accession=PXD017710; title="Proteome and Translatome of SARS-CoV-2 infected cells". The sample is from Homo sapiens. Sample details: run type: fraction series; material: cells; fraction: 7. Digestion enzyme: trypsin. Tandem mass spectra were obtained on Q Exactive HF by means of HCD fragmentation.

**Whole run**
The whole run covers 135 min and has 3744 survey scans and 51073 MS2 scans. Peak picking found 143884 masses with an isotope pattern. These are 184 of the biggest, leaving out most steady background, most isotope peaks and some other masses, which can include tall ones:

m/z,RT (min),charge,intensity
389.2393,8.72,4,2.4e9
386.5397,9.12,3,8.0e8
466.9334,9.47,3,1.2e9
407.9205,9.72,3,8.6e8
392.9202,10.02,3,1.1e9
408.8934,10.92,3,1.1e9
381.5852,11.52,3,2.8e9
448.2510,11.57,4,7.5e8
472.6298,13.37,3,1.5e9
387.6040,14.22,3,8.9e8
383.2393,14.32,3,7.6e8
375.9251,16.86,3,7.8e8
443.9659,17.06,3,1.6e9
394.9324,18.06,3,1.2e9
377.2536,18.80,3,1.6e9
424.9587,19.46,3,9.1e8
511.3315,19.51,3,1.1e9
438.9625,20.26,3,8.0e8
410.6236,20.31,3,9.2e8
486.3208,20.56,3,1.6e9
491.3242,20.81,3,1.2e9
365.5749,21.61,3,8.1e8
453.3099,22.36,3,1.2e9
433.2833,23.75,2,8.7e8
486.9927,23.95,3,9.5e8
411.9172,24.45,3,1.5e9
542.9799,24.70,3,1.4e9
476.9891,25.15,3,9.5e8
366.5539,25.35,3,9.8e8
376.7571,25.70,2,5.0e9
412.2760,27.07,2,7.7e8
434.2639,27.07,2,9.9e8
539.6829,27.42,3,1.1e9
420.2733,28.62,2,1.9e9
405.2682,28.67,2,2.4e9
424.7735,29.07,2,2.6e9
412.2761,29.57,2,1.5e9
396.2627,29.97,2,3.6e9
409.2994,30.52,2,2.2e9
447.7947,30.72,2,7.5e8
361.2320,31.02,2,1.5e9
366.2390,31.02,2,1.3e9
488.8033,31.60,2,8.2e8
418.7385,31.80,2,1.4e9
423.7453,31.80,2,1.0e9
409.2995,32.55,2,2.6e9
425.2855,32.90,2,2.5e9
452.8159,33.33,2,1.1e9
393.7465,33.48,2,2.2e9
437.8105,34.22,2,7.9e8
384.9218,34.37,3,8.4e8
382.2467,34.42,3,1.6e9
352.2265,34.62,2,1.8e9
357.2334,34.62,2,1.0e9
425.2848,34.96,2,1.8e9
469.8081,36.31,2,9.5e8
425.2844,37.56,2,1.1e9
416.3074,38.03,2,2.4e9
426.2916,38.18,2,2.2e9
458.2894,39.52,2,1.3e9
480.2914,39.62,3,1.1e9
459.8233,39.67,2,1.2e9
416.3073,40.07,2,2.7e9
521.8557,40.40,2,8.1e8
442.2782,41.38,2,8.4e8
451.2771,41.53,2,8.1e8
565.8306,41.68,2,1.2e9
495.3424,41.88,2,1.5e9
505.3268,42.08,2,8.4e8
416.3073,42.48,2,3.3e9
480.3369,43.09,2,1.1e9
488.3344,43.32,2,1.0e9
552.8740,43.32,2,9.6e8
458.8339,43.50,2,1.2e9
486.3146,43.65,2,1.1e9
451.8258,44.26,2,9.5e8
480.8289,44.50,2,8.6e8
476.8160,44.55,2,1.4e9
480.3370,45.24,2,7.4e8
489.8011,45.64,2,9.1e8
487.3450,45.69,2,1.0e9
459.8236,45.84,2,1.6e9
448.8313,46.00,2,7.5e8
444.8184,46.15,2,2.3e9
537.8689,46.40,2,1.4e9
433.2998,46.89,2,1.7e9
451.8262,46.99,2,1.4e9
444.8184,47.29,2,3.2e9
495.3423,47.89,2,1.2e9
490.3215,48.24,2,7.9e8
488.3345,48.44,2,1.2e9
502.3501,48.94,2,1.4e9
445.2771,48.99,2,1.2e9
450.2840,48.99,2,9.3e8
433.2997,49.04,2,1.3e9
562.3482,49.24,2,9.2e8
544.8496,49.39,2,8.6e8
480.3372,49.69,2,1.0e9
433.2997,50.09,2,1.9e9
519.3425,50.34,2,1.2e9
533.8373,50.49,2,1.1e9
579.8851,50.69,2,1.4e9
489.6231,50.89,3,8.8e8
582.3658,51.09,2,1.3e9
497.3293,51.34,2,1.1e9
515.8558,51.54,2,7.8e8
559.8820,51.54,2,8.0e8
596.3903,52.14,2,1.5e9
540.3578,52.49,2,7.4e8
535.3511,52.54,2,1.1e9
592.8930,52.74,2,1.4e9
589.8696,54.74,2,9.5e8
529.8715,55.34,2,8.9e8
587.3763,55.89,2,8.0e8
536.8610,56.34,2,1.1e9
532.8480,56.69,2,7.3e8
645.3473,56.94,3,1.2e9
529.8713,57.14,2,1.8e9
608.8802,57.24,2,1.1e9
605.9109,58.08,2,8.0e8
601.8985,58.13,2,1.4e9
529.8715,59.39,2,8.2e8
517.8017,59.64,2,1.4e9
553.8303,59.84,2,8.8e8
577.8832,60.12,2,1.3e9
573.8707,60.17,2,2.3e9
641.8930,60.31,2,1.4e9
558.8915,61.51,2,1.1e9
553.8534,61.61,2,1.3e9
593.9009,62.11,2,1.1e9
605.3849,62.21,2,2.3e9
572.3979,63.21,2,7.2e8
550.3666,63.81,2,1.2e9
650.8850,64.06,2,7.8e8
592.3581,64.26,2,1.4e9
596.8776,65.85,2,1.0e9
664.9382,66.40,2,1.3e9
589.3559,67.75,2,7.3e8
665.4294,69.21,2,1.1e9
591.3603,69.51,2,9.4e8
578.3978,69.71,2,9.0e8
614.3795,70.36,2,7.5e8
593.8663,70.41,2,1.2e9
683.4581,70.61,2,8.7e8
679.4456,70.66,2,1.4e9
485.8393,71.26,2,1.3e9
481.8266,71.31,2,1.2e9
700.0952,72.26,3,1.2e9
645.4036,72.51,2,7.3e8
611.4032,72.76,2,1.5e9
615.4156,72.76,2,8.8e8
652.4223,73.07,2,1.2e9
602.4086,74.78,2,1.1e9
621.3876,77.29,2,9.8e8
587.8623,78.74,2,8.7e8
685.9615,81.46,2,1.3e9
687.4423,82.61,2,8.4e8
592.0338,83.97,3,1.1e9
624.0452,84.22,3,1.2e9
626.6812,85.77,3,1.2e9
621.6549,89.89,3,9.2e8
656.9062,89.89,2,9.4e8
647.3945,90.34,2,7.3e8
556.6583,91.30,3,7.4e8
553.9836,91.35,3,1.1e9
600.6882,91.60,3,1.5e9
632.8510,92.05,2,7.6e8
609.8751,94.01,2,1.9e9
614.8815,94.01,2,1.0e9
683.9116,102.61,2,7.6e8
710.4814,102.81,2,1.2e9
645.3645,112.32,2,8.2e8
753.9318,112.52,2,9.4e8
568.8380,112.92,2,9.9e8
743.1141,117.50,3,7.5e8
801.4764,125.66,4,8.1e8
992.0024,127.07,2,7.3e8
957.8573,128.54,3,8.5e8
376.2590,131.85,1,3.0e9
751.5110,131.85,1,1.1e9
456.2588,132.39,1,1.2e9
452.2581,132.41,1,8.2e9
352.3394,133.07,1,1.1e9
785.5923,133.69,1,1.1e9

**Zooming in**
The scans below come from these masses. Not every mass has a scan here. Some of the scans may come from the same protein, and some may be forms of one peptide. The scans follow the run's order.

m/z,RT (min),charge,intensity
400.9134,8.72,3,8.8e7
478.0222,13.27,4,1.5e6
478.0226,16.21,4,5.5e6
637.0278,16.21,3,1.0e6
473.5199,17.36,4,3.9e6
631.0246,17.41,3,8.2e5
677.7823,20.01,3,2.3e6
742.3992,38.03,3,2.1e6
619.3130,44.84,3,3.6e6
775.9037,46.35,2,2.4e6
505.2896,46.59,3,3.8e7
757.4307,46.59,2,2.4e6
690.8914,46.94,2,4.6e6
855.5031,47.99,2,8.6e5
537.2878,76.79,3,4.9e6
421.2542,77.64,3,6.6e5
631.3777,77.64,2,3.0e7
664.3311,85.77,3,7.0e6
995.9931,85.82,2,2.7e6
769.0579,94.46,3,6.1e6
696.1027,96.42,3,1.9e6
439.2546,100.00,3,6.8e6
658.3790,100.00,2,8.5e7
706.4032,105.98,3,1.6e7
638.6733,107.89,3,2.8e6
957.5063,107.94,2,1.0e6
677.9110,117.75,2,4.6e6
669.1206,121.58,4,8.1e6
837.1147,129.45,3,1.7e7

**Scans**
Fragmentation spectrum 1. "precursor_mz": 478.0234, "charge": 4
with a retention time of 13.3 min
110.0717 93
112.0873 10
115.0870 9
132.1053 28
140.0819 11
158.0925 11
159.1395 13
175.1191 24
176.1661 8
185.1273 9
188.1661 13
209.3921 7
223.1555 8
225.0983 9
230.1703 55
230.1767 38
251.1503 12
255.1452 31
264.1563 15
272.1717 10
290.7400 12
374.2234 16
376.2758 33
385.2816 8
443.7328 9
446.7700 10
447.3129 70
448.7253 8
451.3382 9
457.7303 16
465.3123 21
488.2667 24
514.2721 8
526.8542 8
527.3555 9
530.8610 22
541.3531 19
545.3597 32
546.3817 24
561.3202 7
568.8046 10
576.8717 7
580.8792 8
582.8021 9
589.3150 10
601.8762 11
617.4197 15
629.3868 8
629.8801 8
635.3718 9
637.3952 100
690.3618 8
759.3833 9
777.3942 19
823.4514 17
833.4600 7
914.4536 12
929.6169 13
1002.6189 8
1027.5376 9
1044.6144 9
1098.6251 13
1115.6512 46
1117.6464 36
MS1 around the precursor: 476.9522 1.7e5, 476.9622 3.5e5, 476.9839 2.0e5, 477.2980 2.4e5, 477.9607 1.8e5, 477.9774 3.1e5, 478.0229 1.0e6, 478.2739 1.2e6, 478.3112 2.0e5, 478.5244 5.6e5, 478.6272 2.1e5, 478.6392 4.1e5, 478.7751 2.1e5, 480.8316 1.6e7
Assignment: [TMT6plex]-GSNTTSHLHQAVAK[TMT6plex], almost certain, 99%
From: Cytochrome b-c1 complex subunit 2, mitochondrial (UQCRC2, P22695)
Annotated peaks: [(376.2758, "y1"), (447.3129, "y2"), (546.3817, "y3"), (617.4197, "y4"), (374.2234, "b2"), (488.2667, "b3"), (589.3150, "b4"), (690.3618, "b5"), (777.3942, "b6"), (914.4536, "b7"), (457.7303, "b7²⁺"), (1027.5376, "b8"), (514.2721, "b8²⁺"), (582.8021, "b9²⁺"), (1115.6512, "y8-NH3"), (759.3833, "b6-H2O"), (448.7253, "b7-H2O²⁺"), (561.3202, "a4"), (110.0717, "imm(H)"), (230.1703, "tag ion")]

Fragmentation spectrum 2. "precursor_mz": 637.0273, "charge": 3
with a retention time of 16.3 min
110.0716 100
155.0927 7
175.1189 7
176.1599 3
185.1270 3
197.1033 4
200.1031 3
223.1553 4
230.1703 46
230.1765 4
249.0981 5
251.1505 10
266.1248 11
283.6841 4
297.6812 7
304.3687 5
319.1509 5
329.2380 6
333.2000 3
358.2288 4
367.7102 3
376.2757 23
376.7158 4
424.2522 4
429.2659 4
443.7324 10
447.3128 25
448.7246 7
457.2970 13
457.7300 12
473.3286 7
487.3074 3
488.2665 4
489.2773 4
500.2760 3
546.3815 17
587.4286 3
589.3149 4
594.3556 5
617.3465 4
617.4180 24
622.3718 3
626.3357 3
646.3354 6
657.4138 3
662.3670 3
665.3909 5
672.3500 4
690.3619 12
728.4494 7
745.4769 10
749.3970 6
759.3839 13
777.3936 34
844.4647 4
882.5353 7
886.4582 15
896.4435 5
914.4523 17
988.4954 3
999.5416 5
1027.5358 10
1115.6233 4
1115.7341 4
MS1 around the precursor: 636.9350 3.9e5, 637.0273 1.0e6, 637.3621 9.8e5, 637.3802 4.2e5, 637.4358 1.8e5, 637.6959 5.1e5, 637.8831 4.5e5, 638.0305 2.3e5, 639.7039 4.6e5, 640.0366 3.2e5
Same neutral mass as scan 1, in a different charge state, but 3 min later. Recurring here: scan 1's b6, b7, b7²⁺, b8, y1, y2, y3 and y4.
Assignment: [TMT6plex]-GSNTTSHLHQAVAK[TMT6plex], almost certain, 99%
From: Cytochrome b-c1 complex subunit 2, mitochondrial (UQCRC2, P22695)
Annotated peaks: [(376.2757, "y1"), (447.3128, "y2"), (546.3815, "y3"), (617.4180, "y4"), (745.4769, "y5"), (882.5353, "y6"), (488.2665, "b3"), (589.3149, "b4"), (690.3619, "b5"), (777.3936, "b6"), (914.4523, "b7"), (457.7300, "b7²⁺"), (1027.5358, "b8"), (728.4494, "y5-NH3"), (672.3500, "b5-H2O"), (759.3839, "b6-H2O"), (896.4435, "b7-H2O"), (448.7246, "b7-H2O²⁺"), (662.3670, "a5"), (749.3970, "a6"), (886.4582, "a7"), (999.5416, "a8"), (200.1031, "int QA"), (223.1553, "int HL-CO"), (251.1505, "int HL"), (266.1248, "int HQ"), (110.0716, "imm(H)"), (230.1703, "tag ion")]

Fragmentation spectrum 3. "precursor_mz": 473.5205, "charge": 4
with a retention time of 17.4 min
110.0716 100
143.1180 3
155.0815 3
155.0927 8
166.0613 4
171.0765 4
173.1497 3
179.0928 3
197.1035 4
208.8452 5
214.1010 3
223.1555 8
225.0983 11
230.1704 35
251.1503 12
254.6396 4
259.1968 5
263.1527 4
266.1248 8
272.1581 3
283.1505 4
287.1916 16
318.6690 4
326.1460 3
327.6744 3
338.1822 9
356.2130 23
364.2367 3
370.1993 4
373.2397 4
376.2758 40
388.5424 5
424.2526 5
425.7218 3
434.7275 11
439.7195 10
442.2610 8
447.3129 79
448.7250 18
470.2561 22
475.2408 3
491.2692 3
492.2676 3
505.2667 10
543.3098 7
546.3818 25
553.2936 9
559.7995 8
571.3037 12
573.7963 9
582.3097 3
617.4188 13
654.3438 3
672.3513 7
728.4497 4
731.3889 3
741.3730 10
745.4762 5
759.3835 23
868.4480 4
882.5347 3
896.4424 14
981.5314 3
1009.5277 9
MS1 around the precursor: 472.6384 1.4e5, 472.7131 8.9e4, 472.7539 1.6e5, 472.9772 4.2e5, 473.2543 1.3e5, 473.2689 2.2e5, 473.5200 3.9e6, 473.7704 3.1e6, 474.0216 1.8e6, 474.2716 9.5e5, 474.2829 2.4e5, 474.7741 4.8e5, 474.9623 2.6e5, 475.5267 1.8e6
Relative to scan 2, the neutral mass is about 18.01 Da lighter. Recurring here: that scan's y1, y2, y3, y4, y5 and y6. Moved by the same mass: that scan's b3 to 470.2561, b4 to 571.3037, b5 to 672.3513, b6 to 759.3835, b7 to 896.4424.
Assignment: [TMT6plex]-GS[Dehydrated]NTTSHLHQAVAK[TMT6plex], highly likely, 90%
From: Cytochrome b-c1 complex subunit 2, mitochondrial (UQCRC2, P22695)
Annotated peaks: [(376.2758, "y1"), (447.3129, "y2"), (546.3818, "y3"), (617.4188, "y4"), (745.4762, "y5"), (373.2397, "y5²⁺"), (882.5347, "y6"), (287.1916, "b1"), (356.2130, "b2"), (470.2561, "b3"), (571.3037, "b4"), (672.3513, "b5"), (759.3835, "b6"), (896.4424, "b7"), (448.7250, "b7²⁺"), (1009.5277, "b8"), (505.2667, "b8²⁺"), (573.7963, "b9²⁺"), (728.4497, "y5-NH3"), (553.2936, "b4-H2O"), (654.3438, "b5-H2O"), (741.3730, "b6-H2O"), (439.7195, "b7-H2O²⁺"), (259.1968, "a1"), (442.2610, "a3"), (543.3098, "a4"), (731.3889, "a6"), (868.4480, "a7"), (981.5314, "a8"), (197.1035, "int SH-CO"), (223.1555, "int HL-CO"), (225.0983, "int SH"), (251.1503, "int HL"), (266.1248, "int HQ"), (326.1460, "int TSH"), (338.1822, "int SHL"), (475.2408, "int SHLH"), (110.0716, "imm(H)"), (230.1704, "tag ion")]

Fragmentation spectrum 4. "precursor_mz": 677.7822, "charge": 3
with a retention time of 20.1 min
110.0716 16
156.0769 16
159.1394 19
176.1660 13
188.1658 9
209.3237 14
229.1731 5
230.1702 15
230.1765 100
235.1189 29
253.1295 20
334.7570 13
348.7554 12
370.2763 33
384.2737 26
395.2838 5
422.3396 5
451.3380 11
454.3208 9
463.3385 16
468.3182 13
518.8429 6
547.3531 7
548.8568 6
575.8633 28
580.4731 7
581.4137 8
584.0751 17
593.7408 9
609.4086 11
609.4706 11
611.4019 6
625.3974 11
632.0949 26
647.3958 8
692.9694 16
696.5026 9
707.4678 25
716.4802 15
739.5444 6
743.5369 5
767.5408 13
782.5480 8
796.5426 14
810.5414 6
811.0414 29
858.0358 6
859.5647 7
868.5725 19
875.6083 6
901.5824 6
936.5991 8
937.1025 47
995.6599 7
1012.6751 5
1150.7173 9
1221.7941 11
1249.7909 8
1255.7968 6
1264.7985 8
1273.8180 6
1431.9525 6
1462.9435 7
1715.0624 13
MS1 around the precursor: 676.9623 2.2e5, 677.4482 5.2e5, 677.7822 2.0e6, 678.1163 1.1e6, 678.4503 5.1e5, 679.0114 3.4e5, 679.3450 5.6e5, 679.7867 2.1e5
Assignment: unknown

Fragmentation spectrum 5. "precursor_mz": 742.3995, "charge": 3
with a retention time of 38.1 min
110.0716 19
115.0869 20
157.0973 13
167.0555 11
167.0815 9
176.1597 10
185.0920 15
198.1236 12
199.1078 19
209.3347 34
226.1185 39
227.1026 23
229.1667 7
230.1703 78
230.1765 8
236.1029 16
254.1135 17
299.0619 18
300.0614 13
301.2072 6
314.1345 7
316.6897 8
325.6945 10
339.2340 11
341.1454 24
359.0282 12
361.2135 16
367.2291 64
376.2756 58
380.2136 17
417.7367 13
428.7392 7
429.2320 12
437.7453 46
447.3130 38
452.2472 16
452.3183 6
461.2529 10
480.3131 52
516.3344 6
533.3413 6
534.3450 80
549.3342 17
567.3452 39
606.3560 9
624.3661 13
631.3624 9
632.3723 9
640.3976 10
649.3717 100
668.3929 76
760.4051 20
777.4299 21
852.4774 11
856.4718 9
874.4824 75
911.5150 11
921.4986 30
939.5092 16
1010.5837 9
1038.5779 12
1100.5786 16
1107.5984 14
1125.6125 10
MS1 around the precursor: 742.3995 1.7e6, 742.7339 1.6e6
Assignment: [TMT6plex]-HLSTPSSVSPEPQDSAK[TMT6plex], almost certain, 99%
From: Rho guanine nucleotide exchange factor 12 (ARHGEF12, Q9NZN5)
Annotated peaks: [(376.2756, "y1"), (447.3130, "y2"), (534.3450, "y3"), (649.3717, "y4"), (777.4299, "y5"), (874.4824, "y6"), (437.7453, "y6²⁺"), (1100.5786, "y8"), (367.2291, "b1"), (480.3131, "b2"), (567.3452, "b3"), (668.3929, "b4"), (852.4774, "b6"), (939.5092, "b7"), (1038.5779, "b8"), (1125.6125, "b9"), (516.3344, "y3-H2O"), (631.3624, "y4-H2O"), (760.4051, "y5-NH3"), (380.2136, "y5-H2O²⁺"), (856.4718, "y6-H2O"), (428.7392, "y6-H2O²⁺"), (429.2320, "y6-NH3²⁺"), (549.3342, "b3-H2O"), (325.6945, "b4-H2O²⁺"), (417.7367, "b6-H2O²⁺"), (921.4986, "b7-H2O"), (461.2529, "b7-H2O²⁺"), (1107.5984, "b9-H2O"), (339.2340, "a1"), (452.3183, "a2"), (640.3976, "a4"), (911.5150, "a7"), (1010.5837, "a8"), (157.0973, "int PS-CO"), (167.0815, "int PS-H2O"), (185.0920, "int PS"), (198.1236, "int PQ-CO"), (199.1078, "int TP"), (226.1185, "int PQ"), (227.1026, "int PE"), (314.1345, "int SPE"), (341.1454, "int PQD"), (110.0716, "imm(H)"), (230.1703, "tag ion")]

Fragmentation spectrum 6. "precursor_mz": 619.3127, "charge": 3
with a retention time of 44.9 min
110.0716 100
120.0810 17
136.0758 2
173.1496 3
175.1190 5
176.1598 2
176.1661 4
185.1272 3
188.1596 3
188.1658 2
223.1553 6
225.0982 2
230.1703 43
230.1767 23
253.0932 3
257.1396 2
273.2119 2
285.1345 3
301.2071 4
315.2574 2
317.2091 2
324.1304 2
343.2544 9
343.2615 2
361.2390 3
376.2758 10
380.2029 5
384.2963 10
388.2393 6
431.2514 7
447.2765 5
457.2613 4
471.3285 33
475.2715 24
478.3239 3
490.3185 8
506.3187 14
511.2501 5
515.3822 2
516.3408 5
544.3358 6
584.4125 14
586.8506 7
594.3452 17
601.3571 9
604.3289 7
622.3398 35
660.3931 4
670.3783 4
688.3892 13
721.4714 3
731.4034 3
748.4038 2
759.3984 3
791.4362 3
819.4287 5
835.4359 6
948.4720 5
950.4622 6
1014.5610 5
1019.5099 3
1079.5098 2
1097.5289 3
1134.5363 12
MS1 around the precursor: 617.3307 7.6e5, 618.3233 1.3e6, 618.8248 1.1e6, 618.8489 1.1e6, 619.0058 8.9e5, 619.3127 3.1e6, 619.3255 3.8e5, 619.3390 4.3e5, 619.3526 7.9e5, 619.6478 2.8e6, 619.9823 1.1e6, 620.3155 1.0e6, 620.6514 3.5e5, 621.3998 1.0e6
Assignment: [TMT6plex]-ASSFHFDSEENK[TMT6plex], almost certain, 99%
From: Transmembrane 4 L6 family member 20 (TM4SF20, Q53R12)
Annotated peaks: [(376.2758, "y1"), (490.3185, "y2"), (748.4038, "y4"), (835.4359, "y5"), (950.4622, "y6"), (1097.5289, "y7"), (301.2071, "b1"), (388.2393, "b2"), (475.2715, "b3"), (622.3398, "b4"), (759.3984, "b5"), (380.2029, "b5²⁺"), (511.2501, "b7²⁺"), (457.2613, "b3-H2O"), (604.3289, "b4-H2O"), (273.2119, "a1"), (447.2765, "a3"), (594.3452, "a4"), (731.4034, "a5"), (257.1396, "int FH-CO"), (285.1345, "int FH"), (110.0716, "imm(H)"), (120.0810, "imm(F)"), (230.1703, "tag ion")]

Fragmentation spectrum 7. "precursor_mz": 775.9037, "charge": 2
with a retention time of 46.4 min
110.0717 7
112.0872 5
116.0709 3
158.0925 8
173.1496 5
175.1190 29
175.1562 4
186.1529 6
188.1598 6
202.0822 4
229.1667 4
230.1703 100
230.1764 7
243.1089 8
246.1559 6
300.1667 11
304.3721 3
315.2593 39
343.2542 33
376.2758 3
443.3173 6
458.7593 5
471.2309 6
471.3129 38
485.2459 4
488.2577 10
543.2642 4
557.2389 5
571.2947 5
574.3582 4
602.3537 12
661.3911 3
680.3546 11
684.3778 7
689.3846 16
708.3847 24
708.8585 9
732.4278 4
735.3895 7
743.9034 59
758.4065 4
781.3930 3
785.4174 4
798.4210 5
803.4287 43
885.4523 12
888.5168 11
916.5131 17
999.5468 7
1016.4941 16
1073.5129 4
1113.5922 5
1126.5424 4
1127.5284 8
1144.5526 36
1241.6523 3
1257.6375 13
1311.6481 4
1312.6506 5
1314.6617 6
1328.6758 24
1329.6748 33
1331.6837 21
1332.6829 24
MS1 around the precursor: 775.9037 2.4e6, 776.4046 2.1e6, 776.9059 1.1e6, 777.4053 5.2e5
Assignment: [TMT6plex]-IQMSNLM[Oxidation]NQAR, almost certain, 99%
From: V-type proton ATPase subunit E 1 (ATP6V1E1, P36543)
Annotated peaks: [(175.1190, "y1"), (246.1559, "y2"), (488.2577, "y4"), (343.2542, "b1"), (471.3129, "b2"), (602.3537, "b3"), (689.3846, "b4"), (803.4287, "b5"), (916.5131, "b6"), (158.0925, "y1-NH3"), (471.2309, "y4-NH3"), (571.2947, "y5-CH4SO"), (684.3778, "y6-CH4SO"), (798.4210, "y7-CH4SO"), (885.4523, "y8-CH4SO"), (1016.4941, "y9-CH4SO"), (1144.5526, "y10-CH4SO"), (785.4174, "b5-H2O"), (999.5468, "b7-CH4SO"), (1113.5922, "b8-CH4SO"), (1241.6523, "b9-CH4SO"), (315.2593, "a1"), (443.3173, "a2"), (574.3582, "a3"), (661.3911, "a4"), (888.5168, "a6"), (743.9034, "precursor-CH4SO²⁺"), (112.0872, "imm(R-NH3)"), (230.1703, "tag ion")]

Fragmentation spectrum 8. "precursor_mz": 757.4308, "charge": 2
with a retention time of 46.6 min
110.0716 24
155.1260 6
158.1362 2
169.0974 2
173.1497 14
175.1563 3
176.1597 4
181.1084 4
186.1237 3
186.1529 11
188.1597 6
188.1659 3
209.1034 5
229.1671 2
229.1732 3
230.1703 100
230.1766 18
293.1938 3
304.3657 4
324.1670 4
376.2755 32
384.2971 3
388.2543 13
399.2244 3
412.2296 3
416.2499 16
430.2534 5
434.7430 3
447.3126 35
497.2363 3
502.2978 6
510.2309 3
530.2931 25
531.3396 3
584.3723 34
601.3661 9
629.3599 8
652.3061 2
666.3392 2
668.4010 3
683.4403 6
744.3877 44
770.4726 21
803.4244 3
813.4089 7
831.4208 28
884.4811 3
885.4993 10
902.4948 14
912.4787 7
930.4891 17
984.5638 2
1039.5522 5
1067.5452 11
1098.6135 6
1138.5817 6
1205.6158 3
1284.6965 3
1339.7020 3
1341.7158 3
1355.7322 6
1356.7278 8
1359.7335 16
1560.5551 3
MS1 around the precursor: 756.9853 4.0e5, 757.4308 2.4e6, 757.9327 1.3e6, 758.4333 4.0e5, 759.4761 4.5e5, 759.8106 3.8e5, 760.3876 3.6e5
Assignment: [TMT6plex]-WNVDSVHAK[TMT6plex], almost certain, 99%
From: Alpha-parvin (PARVA, Q9NVD7)
Annotated peaks: [(376.2755, "y1"), (447.3126, "y2"), (584.3723, "y3"), (683.4403, "y4"), (770.4726, "y5"), (885.4993, "y6"), (984.5638, "y7"), (1098.6135, "y8"), (416.2499, "b1"), (530.2931, "b2"), (629.3599, "b3"), (744.3877, "b4"), (831.4208, "b5"), (930.4891, "b6"), (1067.5452, "b7"), (1138.5817, "b8"), (434.7430, "y6-NH3²⁺"), (813.4089, "b5-H2O"), (912.4787, "b6-H2O"), (388.2543, "a1"), (502.2978, "a2"), (601.3661, "a3"), (803.4244, "a5"), (902.4948, "a6"), (1039.5522, "a7"), (181.1084, "int HA-CO"), (209.1034, "int HA"), (324.1670, "int SVH"), (110.0716, "imm(H)"), (230.1703, "tag ion")]

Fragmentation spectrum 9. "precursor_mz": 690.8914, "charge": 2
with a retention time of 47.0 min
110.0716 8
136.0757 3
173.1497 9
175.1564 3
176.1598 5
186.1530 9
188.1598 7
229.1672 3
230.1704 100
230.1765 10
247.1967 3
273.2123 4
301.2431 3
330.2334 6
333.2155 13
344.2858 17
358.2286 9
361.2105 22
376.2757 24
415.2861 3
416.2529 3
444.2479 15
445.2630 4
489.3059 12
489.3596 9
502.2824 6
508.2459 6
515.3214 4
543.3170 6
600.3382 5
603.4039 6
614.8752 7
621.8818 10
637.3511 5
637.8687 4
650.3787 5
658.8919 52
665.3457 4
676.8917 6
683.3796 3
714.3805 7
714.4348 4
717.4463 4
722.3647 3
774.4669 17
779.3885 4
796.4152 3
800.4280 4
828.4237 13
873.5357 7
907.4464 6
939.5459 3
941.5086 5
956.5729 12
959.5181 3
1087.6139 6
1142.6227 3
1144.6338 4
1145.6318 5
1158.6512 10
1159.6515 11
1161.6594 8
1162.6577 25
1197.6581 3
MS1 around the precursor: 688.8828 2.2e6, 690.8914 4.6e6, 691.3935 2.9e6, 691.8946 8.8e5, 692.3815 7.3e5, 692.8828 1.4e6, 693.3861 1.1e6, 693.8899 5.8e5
Assignment: [TMT6plex]-MM[Oxidation]VGNNLK[TMT6plex], almost certain, 98%
From: Calcineurin subunit B type 1 (PPP3R1, P63098)
Annotated peaks: [(376.2757, "y1"), (489.3596, "y2"), (603.4039, "y3"), (717.4463, "y4"), (774.4669, "y5"), (873.5357, "y6"), (361.2105, "b1"), (508.2459, "b2"), (956.5729, "y7-CH4SO"), (444.2479, "b2-CH4SO"), (543.3170, "b3-CH4SO"), (600.3382, "b4-CH4SO"), (714.3805, "b5-CH4SO"), (828.4237, "b6-CH4SO"), (941.5086, "b7-CH4SO"), (333.2155, "a1"), (658.8919, "precursor-CH4SO²⁺"), (230.1704, "tag ion")]

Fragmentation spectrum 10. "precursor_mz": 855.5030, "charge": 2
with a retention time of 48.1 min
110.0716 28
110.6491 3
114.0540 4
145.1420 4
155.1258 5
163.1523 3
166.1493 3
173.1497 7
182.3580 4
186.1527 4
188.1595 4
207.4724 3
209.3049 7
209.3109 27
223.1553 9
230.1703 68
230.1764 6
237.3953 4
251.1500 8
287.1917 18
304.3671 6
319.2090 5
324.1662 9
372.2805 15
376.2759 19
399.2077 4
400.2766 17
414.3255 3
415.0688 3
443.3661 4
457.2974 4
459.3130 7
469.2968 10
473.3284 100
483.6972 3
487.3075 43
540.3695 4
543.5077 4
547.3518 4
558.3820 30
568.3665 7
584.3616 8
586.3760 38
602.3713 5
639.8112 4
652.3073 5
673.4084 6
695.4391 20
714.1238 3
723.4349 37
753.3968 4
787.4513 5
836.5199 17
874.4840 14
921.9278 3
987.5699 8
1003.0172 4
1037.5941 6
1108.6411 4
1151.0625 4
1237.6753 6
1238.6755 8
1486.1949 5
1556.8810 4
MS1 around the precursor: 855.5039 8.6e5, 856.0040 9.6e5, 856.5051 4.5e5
Assignment: [TMT6plex]-GISVHISNAEPK[TMT6plex], almost certain, 99%
From: TAR DNA-binding protein 43 (TARDBP, Q13148)
Annotated peaks: [(376.2759, "y1"), (473.3284, "y2"), (602.3713, "y3"), (673.4084, "y4"), (787.4513, "y5"), (874.4840, "y6"), (987.5699, "y7"), (287.1917, "b1"), (400.2766, "b2"), (487.3075, "b3"), (586.3760, "b4"), (723.4349, "b5"), (836.5199, "b6"), (1037.5941, "b8"), (1108.6411, "b9"), (1237.6753, "b10"), (584.3616, "y3-H2O"), (469.2968, "b3-H2O"), (568.3665, "b4-H2O"), (372.2805, "a2"), (459.3130, "a3"), (558.3820, "a4"), (695.4391, "a5"), (223.1553, "int HI-CO"), (251.1500, "int HI"), (324.1662, "int SVH"), (110.0716, "imm(H)"), (230.1703, "tag ion"), (1238.6755, "b10 M+1")]

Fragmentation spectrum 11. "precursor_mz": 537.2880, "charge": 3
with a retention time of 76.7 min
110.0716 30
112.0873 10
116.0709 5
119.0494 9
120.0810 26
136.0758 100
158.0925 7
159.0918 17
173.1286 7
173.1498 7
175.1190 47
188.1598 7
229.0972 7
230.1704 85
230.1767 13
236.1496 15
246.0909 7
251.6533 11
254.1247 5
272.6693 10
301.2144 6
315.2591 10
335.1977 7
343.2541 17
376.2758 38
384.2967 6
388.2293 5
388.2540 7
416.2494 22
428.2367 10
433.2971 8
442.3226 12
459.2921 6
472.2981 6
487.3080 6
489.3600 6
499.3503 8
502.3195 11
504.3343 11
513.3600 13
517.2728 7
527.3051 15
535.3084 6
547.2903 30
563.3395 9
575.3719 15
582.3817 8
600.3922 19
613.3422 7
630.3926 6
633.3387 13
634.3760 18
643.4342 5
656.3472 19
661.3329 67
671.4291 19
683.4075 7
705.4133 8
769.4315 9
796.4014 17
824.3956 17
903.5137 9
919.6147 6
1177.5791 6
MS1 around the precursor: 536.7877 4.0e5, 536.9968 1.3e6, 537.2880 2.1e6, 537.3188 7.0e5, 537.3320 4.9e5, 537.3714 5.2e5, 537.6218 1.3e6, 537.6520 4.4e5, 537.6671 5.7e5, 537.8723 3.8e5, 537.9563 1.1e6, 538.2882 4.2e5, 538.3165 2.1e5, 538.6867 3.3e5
Assignment: [TMT6plex]-WMNYLEVNRR, highly likely, 95%
From: Long-chain-fatty-acid--CoA ligase 4 (ACSL4, O60488)
Annotated peaks: [(175.1190, "y1"), (272.6693, "y4²⁺"), (416.2494, "b1"), (547.2903, "b2"), (661.3329, "b3"), (824.3956, "b4"), (158.0925, "y1-NH3"), (428.2367, "y3-NH3"), (527.3051, "y4-NH3"), (656.3472, "y5-NH3"), (769.4315, "y6-NH3"), (1177.5791, "y9-NH3"), (388.2540, "a1"), (633.3387, "a3"), (796.4014, "a4"), (246.0909, "int MN"), (112.0873, "imm(R-NH3)"), (136.0758, "imm(Y)"), (159.0918, "imm(W)"), (230.1704, "tag ion")]

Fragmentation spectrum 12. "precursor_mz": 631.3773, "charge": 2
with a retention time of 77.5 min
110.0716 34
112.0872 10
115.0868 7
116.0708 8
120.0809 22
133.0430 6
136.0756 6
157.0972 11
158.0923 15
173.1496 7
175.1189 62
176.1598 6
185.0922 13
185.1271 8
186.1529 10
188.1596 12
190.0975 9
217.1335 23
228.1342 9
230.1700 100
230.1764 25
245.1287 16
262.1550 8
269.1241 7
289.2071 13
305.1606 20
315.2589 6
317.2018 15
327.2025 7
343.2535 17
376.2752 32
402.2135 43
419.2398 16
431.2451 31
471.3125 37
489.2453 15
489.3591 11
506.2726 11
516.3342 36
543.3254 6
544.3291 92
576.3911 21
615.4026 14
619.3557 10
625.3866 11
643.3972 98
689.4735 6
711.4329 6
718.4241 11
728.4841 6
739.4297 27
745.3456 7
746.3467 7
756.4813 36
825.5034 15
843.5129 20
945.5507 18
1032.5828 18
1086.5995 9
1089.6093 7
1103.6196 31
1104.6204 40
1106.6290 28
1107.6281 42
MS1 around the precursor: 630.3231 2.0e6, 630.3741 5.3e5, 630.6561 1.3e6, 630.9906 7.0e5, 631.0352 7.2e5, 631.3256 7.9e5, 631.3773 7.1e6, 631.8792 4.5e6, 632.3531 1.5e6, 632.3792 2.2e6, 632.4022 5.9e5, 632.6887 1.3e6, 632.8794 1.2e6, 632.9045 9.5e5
Assignment: [TMT6plex]-SGGIVISPFR, almost certain, 99%
From: Coiled-coil domain-containing protein 6 (CCDC6, Q16204)
Annotated peaks: [(175.1189, "y1"), (419.2398, "y3"), (506.2726, "y4"), (619.3557, "y5"), (718.4241, "y6"), (945.5507, "y9"), (317.2018, "b1"), (431.2451, "b3"), (544.3291, "b4"), (643.3972, "b5"), (756.4813, "b6"), (843.5129, "b7"), (158.0923, "y1-NH3"), (305.1606, "y2-NH3"), (402.2135, "y3-NH3"), (489.2453, "y4-NH3"), (625.3866, "b5-H2O"), (825.5034, "b7-H2O"), (289.2071, "a1"), (516.3342, "a4"), (615.4026, "a5"), (728.4841, "a6"), (157.0972, "int SP-CO"), (185.0922, "int SP"), (217.1335, "int PF-CO"), (228.1342, "int GGI"), (245.1287, "int PF"), (327.2025, "int GGIV"), (112.0872, "imm(R-NH3)"), (120.0809, "imm(F)"), (230.1700, "tag ion")]

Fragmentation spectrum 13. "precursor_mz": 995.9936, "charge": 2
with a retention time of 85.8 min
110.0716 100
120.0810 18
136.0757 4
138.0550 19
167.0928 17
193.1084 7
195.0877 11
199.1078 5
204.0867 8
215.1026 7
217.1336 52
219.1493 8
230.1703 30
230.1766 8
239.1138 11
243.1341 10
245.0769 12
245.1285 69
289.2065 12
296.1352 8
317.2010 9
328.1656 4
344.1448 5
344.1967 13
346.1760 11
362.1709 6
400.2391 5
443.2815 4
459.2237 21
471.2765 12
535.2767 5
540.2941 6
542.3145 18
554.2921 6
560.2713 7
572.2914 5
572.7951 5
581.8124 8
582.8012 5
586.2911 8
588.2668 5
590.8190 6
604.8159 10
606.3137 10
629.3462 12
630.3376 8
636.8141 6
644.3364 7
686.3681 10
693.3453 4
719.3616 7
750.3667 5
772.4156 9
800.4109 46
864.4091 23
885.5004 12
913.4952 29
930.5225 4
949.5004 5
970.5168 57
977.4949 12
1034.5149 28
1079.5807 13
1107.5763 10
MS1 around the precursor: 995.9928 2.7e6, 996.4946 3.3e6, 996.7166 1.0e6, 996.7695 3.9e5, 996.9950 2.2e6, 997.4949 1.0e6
Assignment: [TMT6plex]-SM[Oxidation]AASGNLGHTPFVDEL, almost certain, 99%
From: Cytochrome b-c1 complex subunit 2, mitochondrial (UQCRC2, P22695)
Annotated peaks: [(719.3616, "y6"), (317.2010, "b1"), (535.2767, "b3"), (606.3137, "b4"), (693.3453, "b5"), (750.3667, "b6"), (864.4091, "b7"), (977.4949, "b8"), (1034.5149, "b9"), (586.2911, "b10²⁺"), (636.8141, "b11²⁺"), (243.1341, "y2-H2O"), (400.2391, "b2-CH4SO"), (471.2765, "b3-CH4SO"), (542.3145, "b4-CH4SO"), (629.3462, "b5-CH4SO"), (686.3681, "b6-CH4SO"), (800.4109, "b7-CH4SO"), (913.4952, "b8-CH4SO"), (970.5168, "b9-CH4SO"), (1107.5763, "b10-CH4SO"), (289.2065, "a1"), (949.5004, "a8"), (296.1352, "int GHT"), (328.1656, "int TPF-H2O"), (344.1448, "int VDE"), (344.1967, "int PFV"), (346.1760, "int TPF"), (362.1709, "int FVD"), (459.2237, "int PFVD"), (588.2668, "int PFVDE"), (110.0716, "imm(H)"), (120.0810, "imm(F)"), (230.1703, "tag ion")]

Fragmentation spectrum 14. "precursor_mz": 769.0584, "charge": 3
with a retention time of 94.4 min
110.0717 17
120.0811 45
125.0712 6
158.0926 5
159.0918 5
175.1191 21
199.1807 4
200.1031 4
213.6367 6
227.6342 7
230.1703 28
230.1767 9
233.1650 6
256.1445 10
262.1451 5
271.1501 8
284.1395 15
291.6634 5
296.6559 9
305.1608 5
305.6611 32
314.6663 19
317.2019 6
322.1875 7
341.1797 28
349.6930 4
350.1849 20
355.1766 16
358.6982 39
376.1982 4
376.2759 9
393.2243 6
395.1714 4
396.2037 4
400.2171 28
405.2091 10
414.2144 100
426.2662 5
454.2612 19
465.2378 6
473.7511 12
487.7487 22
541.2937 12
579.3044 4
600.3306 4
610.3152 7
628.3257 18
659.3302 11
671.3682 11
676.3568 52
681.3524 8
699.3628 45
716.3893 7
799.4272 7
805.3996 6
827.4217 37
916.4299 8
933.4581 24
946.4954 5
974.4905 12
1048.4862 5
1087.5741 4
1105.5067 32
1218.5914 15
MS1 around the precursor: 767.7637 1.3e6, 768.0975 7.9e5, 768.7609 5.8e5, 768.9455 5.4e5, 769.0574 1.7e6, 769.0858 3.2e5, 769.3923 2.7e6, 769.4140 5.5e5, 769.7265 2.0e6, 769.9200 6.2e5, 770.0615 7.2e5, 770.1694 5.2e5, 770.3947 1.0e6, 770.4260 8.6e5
Assignment: [TMT6plex]-SHSSAQFLIGDQEPWAFR, almost certain, 99%
From: Protein O-GlcNAcase (OGA, O60502)
Annotated peaks: [(175.1191, "y1"), (322.1875, "y2"), (393.2243, "y3"), (579.3044, "y4"), (676.3568, "y5"), (805.3996, "y6"), (933.4581, "y7"), (1048.4862, "y8"), (1105.5067, "y9"), (1218.5914, "y10"), (317.2019, "b1"), (454.2612, "b2"), (227.6342, "b2²⁺"), (541.2937, "b3"), (271.1501, "b3²⁺"), (628.3257, "b4"), (314.6663, "b4²⁺"), (699.3628, "b5"), (350.1849, "b5²⁺"), (827.4217, "b6"), (414.2144, "b6²⁺"), (974.4905, "b7"), (487.7487, "b7²⁺"), (1087.5741, "b8"), (158.0926, "y1-NH3"), (305.1608, "y2-NH3"), (376.1982, "y3-NH3"), (659.3302, "y5-NH3"), (916.4299, "y7-NH3"), (262.1451, "b3-H2O²⁺"), (610.3152, "b4-H2O"), (305.6611, "b4-H2O²⁺"), (681.3524, "b5-H2O"), (341.1797, "b5-H2O²⁺"), (405.2091, "b6-H2O²⁺"), (426.2662, "a2"), (600.3306, "a4"), (671.3682, "a5"), (799.4272, "a6"), (946.4954, "a7"), (200.1031, "int AQ"), (256.1445, "int PW-CO"), (284.1395, "int PW"), (355.1766, "int PWA"), (110.0717, "imm(H)"), (120.0811, "imm(F)"), (159.0918, "imm(W)"), (230.1703, "tag ion")]

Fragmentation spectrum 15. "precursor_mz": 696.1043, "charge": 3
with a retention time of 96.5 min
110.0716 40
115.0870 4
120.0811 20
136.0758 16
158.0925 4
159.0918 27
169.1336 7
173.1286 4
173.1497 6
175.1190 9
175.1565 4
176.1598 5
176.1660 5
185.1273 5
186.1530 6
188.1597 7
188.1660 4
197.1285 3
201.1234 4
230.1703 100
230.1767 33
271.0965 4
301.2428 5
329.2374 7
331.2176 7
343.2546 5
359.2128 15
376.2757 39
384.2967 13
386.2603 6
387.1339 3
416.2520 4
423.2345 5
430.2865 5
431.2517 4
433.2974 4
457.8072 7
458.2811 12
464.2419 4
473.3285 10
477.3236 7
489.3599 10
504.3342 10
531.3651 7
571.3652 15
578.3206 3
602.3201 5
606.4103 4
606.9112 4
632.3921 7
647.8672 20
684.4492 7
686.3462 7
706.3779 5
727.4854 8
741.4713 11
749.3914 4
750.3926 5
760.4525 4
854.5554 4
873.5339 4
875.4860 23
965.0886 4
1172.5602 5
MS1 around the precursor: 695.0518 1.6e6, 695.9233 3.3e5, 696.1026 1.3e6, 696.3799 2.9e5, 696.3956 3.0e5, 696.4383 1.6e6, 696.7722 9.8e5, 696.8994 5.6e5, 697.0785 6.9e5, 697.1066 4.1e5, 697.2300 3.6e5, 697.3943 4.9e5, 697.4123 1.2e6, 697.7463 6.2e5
Assignment: [TMT6plex]-EVLLGLK[TMT6plex]PC[Carbamidomethyl]EIK[TMT6plex], almost certain, 99%
From: Rho guanine nucleotide exchange factor 12 (ARHGEF12, Q9NZN5)
Annotated peaks: [(376.2757, "y1"), (489.3599, "y2"), (875.4860, "y5"), (359.2128, "b1"), (458.2811, "b2"), (571.3652, "b3"), (684.4492, "b4"), (741.4713, "b5"), (854.5554, "b6"), (606.4103, "b7²⁺"), (331.2176, "a1"), (430.2865, "a2"), (387.1339, "int PC[Carbamidomethyl]E"), (230.1703, "tag ion"), (606.9112, "b7²⁺ M+1")]

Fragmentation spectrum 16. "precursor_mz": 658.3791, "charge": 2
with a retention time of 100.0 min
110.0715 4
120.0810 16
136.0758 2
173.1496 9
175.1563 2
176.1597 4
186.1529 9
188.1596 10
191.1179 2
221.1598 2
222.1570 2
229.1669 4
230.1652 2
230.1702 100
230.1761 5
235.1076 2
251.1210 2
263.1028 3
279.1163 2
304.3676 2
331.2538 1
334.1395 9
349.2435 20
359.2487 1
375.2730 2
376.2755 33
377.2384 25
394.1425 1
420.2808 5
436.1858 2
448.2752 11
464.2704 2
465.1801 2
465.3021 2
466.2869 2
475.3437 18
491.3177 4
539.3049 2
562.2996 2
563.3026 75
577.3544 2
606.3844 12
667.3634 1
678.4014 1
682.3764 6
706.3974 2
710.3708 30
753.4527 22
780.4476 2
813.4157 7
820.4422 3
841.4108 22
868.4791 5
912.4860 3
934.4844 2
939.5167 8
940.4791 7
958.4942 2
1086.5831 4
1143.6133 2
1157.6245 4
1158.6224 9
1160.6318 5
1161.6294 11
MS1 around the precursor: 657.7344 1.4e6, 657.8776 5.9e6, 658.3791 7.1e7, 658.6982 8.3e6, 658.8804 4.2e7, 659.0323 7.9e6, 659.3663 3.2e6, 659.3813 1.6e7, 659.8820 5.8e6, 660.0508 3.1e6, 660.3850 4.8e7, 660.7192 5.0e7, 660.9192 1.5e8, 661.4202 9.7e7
Assignment: [TMT6plex]-FADFMVK[TMT6plex], almost certain, 99%
From: Glycine--tRNA ligase (GARS1, P41250)
Annotated peaks: [(376.2755, "y1"), (475.3437, "y2"), (606.3844, "y3"), (753.4527, "y4"), (868.4791, "y5"), (939.5167, "y6"), (377.2384, "b1"), (448.2752, "b2"), (563.3026, "b3"), (710.3708, "b4"), (841.4108, "b5"), (940.4791, "b6"), (359.2487, "y1-NH3"), (349.2435, "a1"), (420.2808, "a2"), (682.3764, "a4"), (813.4157, "a5"), (912.4860, "a6"), (235.1076, "int DF-CO"), (251.1210, "int FM-CO"), (263.1028, "int DF"), (279.1163, "int FM"), (334.1395, "int ADF"), (394.1425, "int DFM"), (465.1801, "int ADFM"), (120.0810, "imm(F)"), (230.1702, "tag ion")]

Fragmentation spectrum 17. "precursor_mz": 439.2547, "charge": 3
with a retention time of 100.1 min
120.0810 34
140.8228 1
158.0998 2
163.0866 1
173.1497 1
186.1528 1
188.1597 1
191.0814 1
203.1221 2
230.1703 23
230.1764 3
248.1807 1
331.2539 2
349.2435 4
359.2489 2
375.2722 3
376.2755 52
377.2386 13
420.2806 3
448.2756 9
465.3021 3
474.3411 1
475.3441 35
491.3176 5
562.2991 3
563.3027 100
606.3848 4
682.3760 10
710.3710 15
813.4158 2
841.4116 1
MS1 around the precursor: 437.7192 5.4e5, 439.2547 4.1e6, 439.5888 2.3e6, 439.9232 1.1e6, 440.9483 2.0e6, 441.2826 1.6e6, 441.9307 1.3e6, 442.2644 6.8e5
Same neutral mass as scan 16, at another charge and at about the same time. Recurring here: scan 16's b1, b2, b3, b4, b5, y1, y2 and y3.
Assignment: [TMT6plex]-FADFMVK[TMT6plex], almost certain, 99%
From: Glycine--tRNA ligase (GARS1, P41250)
Annotated peaks: [(376.2755, "y1"), (475.3441, "y2"), (606.3848, "y3"), (377.2386, "b1"), (448.2756, "b2"), (563.3027, "b3"), (710.3710, "b4"), (841.4116, "b5"), (359.2489, "y1-NH3"), (349.2435, "a1"), (420.2806, "a2"), (682.3760, "a4"), (813.4158, "a5"), (120.0810, "imm(F)"), (230.1703, "tag ion")]

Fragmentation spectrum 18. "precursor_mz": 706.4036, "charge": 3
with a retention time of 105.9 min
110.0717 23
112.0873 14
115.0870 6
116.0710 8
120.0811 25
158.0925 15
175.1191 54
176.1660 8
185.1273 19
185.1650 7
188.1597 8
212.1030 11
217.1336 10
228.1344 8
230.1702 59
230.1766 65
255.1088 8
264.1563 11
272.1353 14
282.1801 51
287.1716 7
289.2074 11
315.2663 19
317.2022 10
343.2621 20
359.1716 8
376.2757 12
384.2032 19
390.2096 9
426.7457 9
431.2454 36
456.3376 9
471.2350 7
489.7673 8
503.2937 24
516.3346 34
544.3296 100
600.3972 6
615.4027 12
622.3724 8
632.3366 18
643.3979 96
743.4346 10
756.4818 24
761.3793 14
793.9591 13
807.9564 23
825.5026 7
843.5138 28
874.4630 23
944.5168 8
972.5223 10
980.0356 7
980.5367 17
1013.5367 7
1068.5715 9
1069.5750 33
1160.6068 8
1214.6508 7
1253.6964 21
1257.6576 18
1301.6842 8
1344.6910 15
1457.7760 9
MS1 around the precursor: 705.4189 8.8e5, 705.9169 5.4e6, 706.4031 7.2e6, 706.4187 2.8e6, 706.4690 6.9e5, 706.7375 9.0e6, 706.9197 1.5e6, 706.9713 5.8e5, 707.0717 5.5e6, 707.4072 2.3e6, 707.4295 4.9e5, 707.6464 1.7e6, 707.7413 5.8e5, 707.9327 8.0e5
Compared with scan 12, the neutral mass is about 855.45 Da heavier. The peaks in common include scan 12's b1, b3, b4, b5, b6, b7 and y1.
Assignment: [TMT6plex]-SGGIVISPFRLEELTNR, almost certain, 99%
From: Coiled-coil domain-containing protein 6 (CCDC6, Q16204)
Annotated peaks: [(175.1191, "y1"), (390.2096, "y3"), (503.2937, "y4"), (632.3366, "y5"), (761.3793, "y6"), (874.4630, "y7"), (317.2022, "b1"), (431.2454, "b3"), (544.3296, "b4"), (643.3979, "b5"), (756.4818, "b6"), (843.5138, "b7"), (622.3724, "b10²⁺"), (743.4346, "b12²⁺"), (807.9564, "b13²⁺"), (158.0925, "y1-NH3"), (272.1353, "y2-NH3"), (1013.5367, "y8-NH3"), (1160.6068, "y9-NH3"), (1257.6576, "y10-NH3"), (1344.6910, "y11-NH3"), (1457.7760, "y12-NH3"), (825.5026, "b7-H2O"), (289.2074, "a1"), (516.3346, "a4"), (615.4027, "a5"), (228.1344, "int GGI"), (112.0873, "imm(R-NH3)"), (120.0811, "imm(F)"), (230.1702, "tag ion")]

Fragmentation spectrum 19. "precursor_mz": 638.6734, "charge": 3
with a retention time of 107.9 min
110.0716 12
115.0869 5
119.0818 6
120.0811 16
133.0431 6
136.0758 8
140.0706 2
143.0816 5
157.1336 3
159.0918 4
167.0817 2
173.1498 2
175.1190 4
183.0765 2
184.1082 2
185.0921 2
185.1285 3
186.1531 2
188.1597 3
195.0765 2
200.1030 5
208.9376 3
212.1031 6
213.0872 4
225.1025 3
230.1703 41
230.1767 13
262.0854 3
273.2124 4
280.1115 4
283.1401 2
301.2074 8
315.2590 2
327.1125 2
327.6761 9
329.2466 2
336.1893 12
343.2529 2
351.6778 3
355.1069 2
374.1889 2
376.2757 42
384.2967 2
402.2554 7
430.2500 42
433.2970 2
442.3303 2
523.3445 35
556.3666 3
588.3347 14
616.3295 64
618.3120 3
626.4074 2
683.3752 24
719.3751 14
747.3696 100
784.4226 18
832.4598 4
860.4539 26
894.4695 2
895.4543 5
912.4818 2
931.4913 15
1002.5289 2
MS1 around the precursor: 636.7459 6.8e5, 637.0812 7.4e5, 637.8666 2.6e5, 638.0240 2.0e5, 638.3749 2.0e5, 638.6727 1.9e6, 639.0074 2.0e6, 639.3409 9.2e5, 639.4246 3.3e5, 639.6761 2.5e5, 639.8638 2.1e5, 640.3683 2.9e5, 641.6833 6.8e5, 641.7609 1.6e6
Assignment: [TMT6plex]-AEWMIAAQTC[Carbamidomethyl]FK[TMT6plex], almost certain, 99%
From: Long-chain-fatty-acid--CoA ligase 4 (ACSL4, O60488)
Annotated peaks: [(376.2757, "y1"), (523.3445, "y2"), (683.3752, "y3"), (784.4226, "y4"), (912.4818, "y5"), (301.2074, "b1"), (430.2500, "b2"), (616.3295, "b3"), (747.3696, "b4"), (860.4539, "b5"), (931.4913, "b6"), (1002.5289, "b7"), (894.4695, "y5-H2O"), (895.4543, "y5-NH3"), (273.2124, "a1"), (402.2554, "a2"), (588.3347, "a3"), (719.3751, "a4"), (832.4598, "a5"), (115.0869, "int AA-CO"), (143.0816, "int AA"), (157.1336, "int IA-CO"), (185.1285, "int IA"), (200.1030, "int AQ"), (262.0854, "int TC[Carbamidomethyl]"), (120.0811, "imm(F)"), (133.0431, "imm(C(cam))"), (159.0918, "imm(W)"), (230.1703, "tag ion")]

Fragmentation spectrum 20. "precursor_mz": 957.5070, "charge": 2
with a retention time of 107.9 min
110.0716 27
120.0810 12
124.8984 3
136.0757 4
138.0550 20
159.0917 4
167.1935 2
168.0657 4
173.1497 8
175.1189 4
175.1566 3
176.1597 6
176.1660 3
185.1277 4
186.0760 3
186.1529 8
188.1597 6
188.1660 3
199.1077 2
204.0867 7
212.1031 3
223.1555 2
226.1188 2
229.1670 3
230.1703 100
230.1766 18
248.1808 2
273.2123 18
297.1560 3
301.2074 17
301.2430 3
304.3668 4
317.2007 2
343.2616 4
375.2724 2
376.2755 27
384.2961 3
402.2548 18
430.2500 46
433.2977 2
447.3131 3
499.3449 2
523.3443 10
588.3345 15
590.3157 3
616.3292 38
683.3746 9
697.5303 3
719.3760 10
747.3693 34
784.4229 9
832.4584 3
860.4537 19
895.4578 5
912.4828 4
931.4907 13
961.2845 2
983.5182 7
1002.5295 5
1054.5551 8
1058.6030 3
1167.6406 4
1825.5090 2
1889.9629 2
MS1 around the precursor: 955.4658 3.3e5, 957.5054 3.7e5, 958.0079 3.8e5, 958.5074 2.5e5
The same neutral mass as scan 19, in a different charge state and at about the same time. The peaks in common include that scan's b5, b6, b7, y1, y2, y3, y4 and y5.
Assignment: [TMT6plex]-AEWMIAAQTC[Carbamidomethyl]FK[TMT6plex], almost certain, 99%
From: Long-chain-fatty-acid--CoA ligase 4 (ACSL4, O60488)
Annotated peaks: [(376.2755, "y1"), (523.3443, "y2"), (683.3746, "y3"), (784.4229, "y4"), (912.4828, "y5"), (983.5182, "y6"), (1054.5551, "y7"), (1167.6406, "y8"), (301.2074, "b1"), (430.2500, "b2"), (616.3292, "b3"), (747.3693, "b4"), (860.4537, "b5"), (931.4907, "b6"), (1002.5295, "b7"), (895.4578, "y5-NH3"), (273.2123, "a1"), (402.2548, "a2"), (588.3345, "a3"), (719.3760, "a4"), (832.4584, "a5"), (185.1277, "int IA"), (120.0810, "imm(F)"), (159.0917, "imm(W)"), (230.1703, "tag ion")]

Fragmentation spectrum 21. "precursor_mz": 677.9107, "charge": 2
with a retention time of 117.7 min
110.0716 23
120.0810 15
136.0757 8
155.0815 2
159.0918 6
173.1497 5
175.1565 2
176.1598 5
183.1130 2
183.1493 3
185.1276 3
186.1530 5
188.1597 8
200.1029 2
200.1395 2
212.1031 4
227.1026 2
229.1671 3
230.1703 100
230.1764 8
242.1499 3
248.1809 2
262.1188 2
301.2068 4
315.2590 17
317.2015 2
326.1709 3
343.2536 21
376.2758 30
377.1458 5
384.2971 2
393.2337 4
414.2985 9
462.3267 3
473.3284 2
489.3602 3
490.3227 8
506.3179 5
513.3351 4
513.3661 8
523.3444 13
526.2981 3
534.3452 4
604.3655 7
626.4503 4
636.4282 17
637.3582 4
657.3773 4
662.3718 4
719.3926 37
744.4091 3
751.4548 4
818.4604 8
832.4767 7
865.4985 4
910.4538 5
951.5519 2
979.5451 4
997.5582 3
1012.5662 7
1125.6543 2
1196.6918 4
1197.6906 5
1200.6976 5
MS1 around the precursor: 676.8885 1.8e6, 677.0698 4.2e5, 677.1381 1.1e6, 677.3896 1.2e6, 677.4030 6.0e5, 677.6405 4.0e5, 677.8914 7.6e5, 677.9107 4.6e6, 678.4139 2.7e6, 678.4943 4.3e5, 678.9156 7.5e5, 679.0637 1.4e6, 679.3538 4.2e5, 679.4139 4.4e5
Assignment: [TMT6plex]-LFNDLFK[TMT6plex], almost certain, 99%
From: Sorting nexin-14 (SNX14, Q9Y5W7)
Annotated peaks: [(376.2758, "y1"), (523.3444, "y2"), (636.4282, "y3"), (751.4548, "y4"), (865.4985, "y5"), (1012.5662, "y6"), (343.2536, "b1"), (490.3227, "b2"), (604.3655, "b3"), (719.3926, "b4"), (832.4767, "b5"), (979.5451, "b6"), (506.3179, "y2-NH3"), (315.2590, "a1"), (462.3267, "a2"), (951.5519, "a6"), (377.1458, "int FND"), (120.0810, "imm(F)"), (230.1703, "tag ion")]

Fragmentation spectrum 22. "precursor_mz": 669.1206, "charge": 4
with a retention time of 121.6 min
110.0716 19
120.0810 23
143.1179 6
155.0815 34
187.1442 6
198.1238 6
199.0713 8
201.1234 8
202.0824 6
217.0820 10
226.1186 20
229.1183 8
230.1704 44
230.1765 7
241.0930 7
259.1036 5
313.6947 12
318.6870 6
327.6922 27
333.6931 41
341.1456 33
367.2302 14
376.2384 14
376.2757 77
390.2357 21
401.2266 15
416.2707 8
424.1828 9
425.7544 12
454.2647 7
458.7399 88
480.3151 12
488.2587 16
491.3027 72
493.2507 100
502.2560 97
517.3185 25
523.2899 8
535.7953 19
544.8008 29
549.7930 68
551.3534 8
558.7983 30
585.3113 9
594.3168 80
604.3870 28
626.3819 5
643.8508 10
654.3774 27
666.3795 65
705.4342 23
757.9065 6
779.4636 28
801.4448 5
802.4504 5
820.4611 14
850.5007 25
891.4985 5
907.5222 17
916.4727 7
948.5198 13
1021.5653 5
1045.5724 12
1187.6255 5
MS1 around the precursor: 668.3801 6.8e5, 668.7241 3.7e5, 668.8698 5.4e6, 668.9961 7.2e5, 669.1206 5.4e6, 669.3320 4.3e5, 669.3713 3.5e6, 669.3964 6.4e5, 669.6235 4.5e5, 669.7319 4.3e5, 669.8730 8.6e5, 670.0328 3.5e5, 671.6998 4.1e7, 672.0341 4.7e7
Assignment: [TMT6plex]-SVTHFDSLAVIDIPGADTLDK[TMT6plex] with an M+1 precursor, almost certain, 99%
From: Long-chain-fatty-acid--CoA ligase 4 (ACSL4, O60488)
Annotated peaks: [(376.2757, "y1"), (491.3027, "y2"), (604.3870, "y3"), (705.4342, "y4"), (820.4611, "y5"), (891.4985, "y6"), (948.5198, "y7"), (1045.5724, "y8"), (523.2899, "y8²⁺"), (416.2707, "b2"), (517.3185, "b3"), (654.3774, "b4"), (327.6922, "b4²⁺"), (801.4448, "b5"), (401.2266, "b5²⁺"), (916.4727, "b6"), (458.7399, "b6²⁺"), (502.2560, "b7²⁺"), (558.7983, "b8²⁺"), (1187.6255, "b9"), (594.3168, "b9²⁺"), (643.8508, "b10²⁺"), (757.9065, "b12²⁺"), (802.4504, "y5-H2O"), (318.6870, "b4-H2O²⁺"), (493.2507, "b7-H2O²⁺"), (549.7930, "b8-H2O²⁺"), (585.3113, "b9-H2O²⁺"), (626.3819, "a4"), (155.0815, "int PG"), (199.0713, "int DT-H2O"), (201.1234, "int VT"), (217.0820, "int DT"), (226.1186, "int PGA"), (229.1183, "int ID"), (341.1456, "int PGAD"), (110.0716, "imm(H)"), (120.0810, "imm(F)"), (230.1704, "tag ion")]

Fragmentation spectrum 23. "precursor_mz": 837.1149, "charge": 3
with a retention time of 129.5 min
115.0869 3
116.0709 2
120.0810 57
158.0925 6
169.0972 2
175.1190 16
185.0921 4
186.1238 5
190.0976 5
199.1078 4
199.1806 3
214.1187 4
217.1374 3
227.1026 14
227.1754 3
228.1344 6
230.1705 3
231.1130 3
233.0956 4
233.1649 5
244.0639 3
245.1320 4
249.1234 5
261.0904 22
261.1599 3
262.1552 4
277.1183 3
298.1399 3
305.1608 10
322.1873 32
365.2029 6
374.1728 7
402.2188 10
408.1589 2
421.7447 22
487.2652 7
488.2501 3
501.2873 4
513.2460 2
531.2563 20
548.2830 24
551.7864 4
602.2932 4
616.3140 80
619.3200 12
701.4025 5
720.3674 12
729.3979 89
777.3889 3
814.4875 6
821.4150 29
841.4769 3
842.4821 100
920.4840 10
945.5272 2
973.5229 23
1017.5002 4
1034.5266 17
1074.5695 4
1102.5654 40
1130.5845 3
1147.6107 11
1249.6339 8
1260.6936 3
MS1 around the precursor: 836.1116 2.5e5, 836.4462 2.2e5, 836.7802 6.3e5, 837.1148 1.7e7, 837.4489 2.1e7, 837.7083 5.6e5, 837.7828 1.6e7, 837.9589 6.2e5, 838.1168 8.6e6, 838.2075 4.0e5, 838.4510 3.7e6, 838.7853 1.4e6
Assignment: [TMT6plex]-GDVDILMEFLLNVTTAPEFR, almost certain, 99%
From: Cytochrome b-c1 complex subunit 2, mitochondrial (UQCRC2, P22695)
Annotated peaks: [(175.1190, "y1"), (322.1873, "y2"), (548.2830, "y4"), (619.3200, "y5"), (720.3674, "y6"), (821.4150, "y7"), (920.4840, "y8"), (1034.5266, "y9"), (1147.6107, "y10"), (1260.6936, "y11"), (402.2188, "b2"), (501.2873, "b3"), (616.3140, "b4"), (729.3979, "b5"), (842.4821, "b6"), (973.5229, "b7"), (1102.5654, "b8"), (1249.6339, "b9"), (158.0925, "y1-NH3"), (305.1608, "y2-NH3"), (531.2563, "y4-NH3"), (602.2932, "y5-NH3"), (1017.5002, "y9-NH3"), (1130.5845, "y10-NH3"), (701.4025, "a5"), (814.4875, "a6"), (945.5272, "a7"), (1074.5695, "a8"), (169.0972, "int AP"), (186.1238, "int NV-CO"), (199.1078, "int PE-CO"), (199.1806, "int IL-CO"), (214.1187, "int NV"), (217.1374, "int LM-CO"), (227.1026, "int PE"), (227.1754, "int IL"), (228.1344, "int LN"), (233.0956, "int ME-CO"), (233.1649, "int FL-CO"), (245.1320, "int LM"), (249.1234, "int EF-CO"), (261.0904, "int ME"), (261.1599, "int FL"), (277.1183, "int EF"), (298.1399, "int APE"), (374.1728, "int LME"), (408.1589, "int MEF"), (120.0810, "imm(F)"), (230.1705, "tag ion")]

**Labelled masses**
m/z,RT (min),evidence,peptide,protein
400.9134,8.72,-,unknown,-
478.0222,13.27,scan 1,[TMT6plex]-GSNTTSHLHQAVAK[TMT6plex],UQCRC2
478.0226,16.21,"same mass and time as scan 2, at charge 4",[TMT6plex]-GSNTTSHLHQAVAK[TMT6plex],UQCRC2
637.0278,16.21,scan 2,[TMT6plex]-GSNTTSHLHQAVAK[TMT6plex],UQCRC2
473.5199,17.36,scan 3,[TMT6plex]-GS[Dehydrated]NTTSHLHQAVAK[TMT6plex],UQCRC2
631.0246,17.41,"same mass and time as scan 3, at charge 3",[TMT6plex]-GS[Dehydrated]NTTSHLHQAVAK[TMT6plex],UQCRC2
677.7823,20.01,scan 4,unknown,-
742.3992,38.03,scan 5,[TMT6plex]-HLSTPSSVSPEPQDSAK[TMT6plex],ARHGEF12
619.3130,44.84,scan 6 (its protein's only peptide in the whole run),[TMT6plex]-ASSFHFDSEENK[TMT6plex],TM4SF20 (rests on one peptide)
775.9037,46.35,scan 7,[TMT6plex]-IQMSNLM[Oxidation]NQAR,ATP6V1E1
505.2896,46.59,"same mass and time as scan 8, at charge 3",[TMT6plex]-WNVDSVHAK[TMT6plex],PARVA
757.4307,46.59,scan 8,[TMT6plex]-WNVDSVHAK[TMT6plex],PARVA
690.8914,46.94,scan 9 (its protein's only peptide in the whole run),[TMT6plex]-MM[Oxidation]VGNNLK[TMT6plex],PPP3R1 (rests on one peptide)
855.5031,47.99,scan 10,[TMT6plex]-GISVHISNAEPK[TMT6plex],TARDBP
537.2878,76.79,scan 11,[TMT6plex]-WMNYLEVNRR,ACSL4
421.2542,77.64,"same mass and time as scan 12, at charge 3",[TMT6plex]-SGGIVISPFR,CCDC6
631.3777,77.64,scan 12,[TMT6plex]-SGGIVISPFR,CCDC6
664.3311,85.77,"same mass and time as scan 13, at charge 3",[TMT6plex]-SM[Oxidation]AASGNLGHTPFVDEL,UQCRC2
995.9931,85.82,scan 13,[TMT6plex]-SM[Oxidation]AASGNLGHTPFVDEL,UQCRC2
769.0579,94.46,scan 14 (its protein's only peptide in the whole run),[TMT6plex]-SHSSAQFLIGDQEPWAFR,OGA (rests on one peptide)
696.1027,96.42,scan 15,[TMT6plex]-EVLLGLK[TMT6plex]PC[Carbamidomethyl]EIK[TMT6plex],ARHGEF12
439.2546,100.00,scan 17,[TMT6plex]-FADFMVK[TMT6plex],GARS1
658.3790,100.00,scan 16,[TMT6plex]-FADFMVK[TMT6plex],GARS1
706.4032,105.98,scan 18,[TMT6plex]-SGGIVISPFRLEELTNR,CCDC6
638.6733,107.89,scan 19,[TMT6plex]-AEWMIAAQTC[Carbamidomethyl]FK[TMT6plex],ACSL4
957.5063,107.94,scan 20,[TMT6plex]-AEWMIAAQTC[Carbamidomethyl]FK[TMT6plex],ACSL4
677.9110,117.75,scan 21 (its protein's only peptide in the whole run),[TMT6plex]-LFNDLFK[TMT6plex],SNX14 (rests on one peptide)
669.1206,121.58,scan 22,[TMT6plex]-SVTHFDSLAVIDIPGADTLDK[TMT6plex] with an M+1 precursor,ACSL4
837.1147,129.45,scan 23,[TMT6plex]-GDVDILMEFLLNVTTAPEFR,UQCRC2

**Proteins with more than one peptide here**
- Scans 1, 2, 3, 13 and 23: 3 peptides of Cytochrome b-c1 complex subunit 2, mitochondrial (UQCRC2, P22695). These scans cover residues 128-147, 302-315 and 437-453 of its 453 residues.
- Scans 5 and 15: 2 peptides of Rho guanine nucleotide exchange factor 12 (ARHGEF12, Q9NZN5). These scans cover residues 629-645 and 776-787 of its 1544 residues.
- Scans 11, 19, 20 and 22: 3 peptides of Long-chain-fatty-acid--CoA ligase 4 (ACSL4, O60488). These scans cover residues 61-81, 125-134 and 161-172 of its 711 residues.
- Scans 12 and 18: 2 peptides of Coiled-coil domain-containing protein 6 (CCDC6, Q16204). These scans cover residues 46-62 of its 474 residues.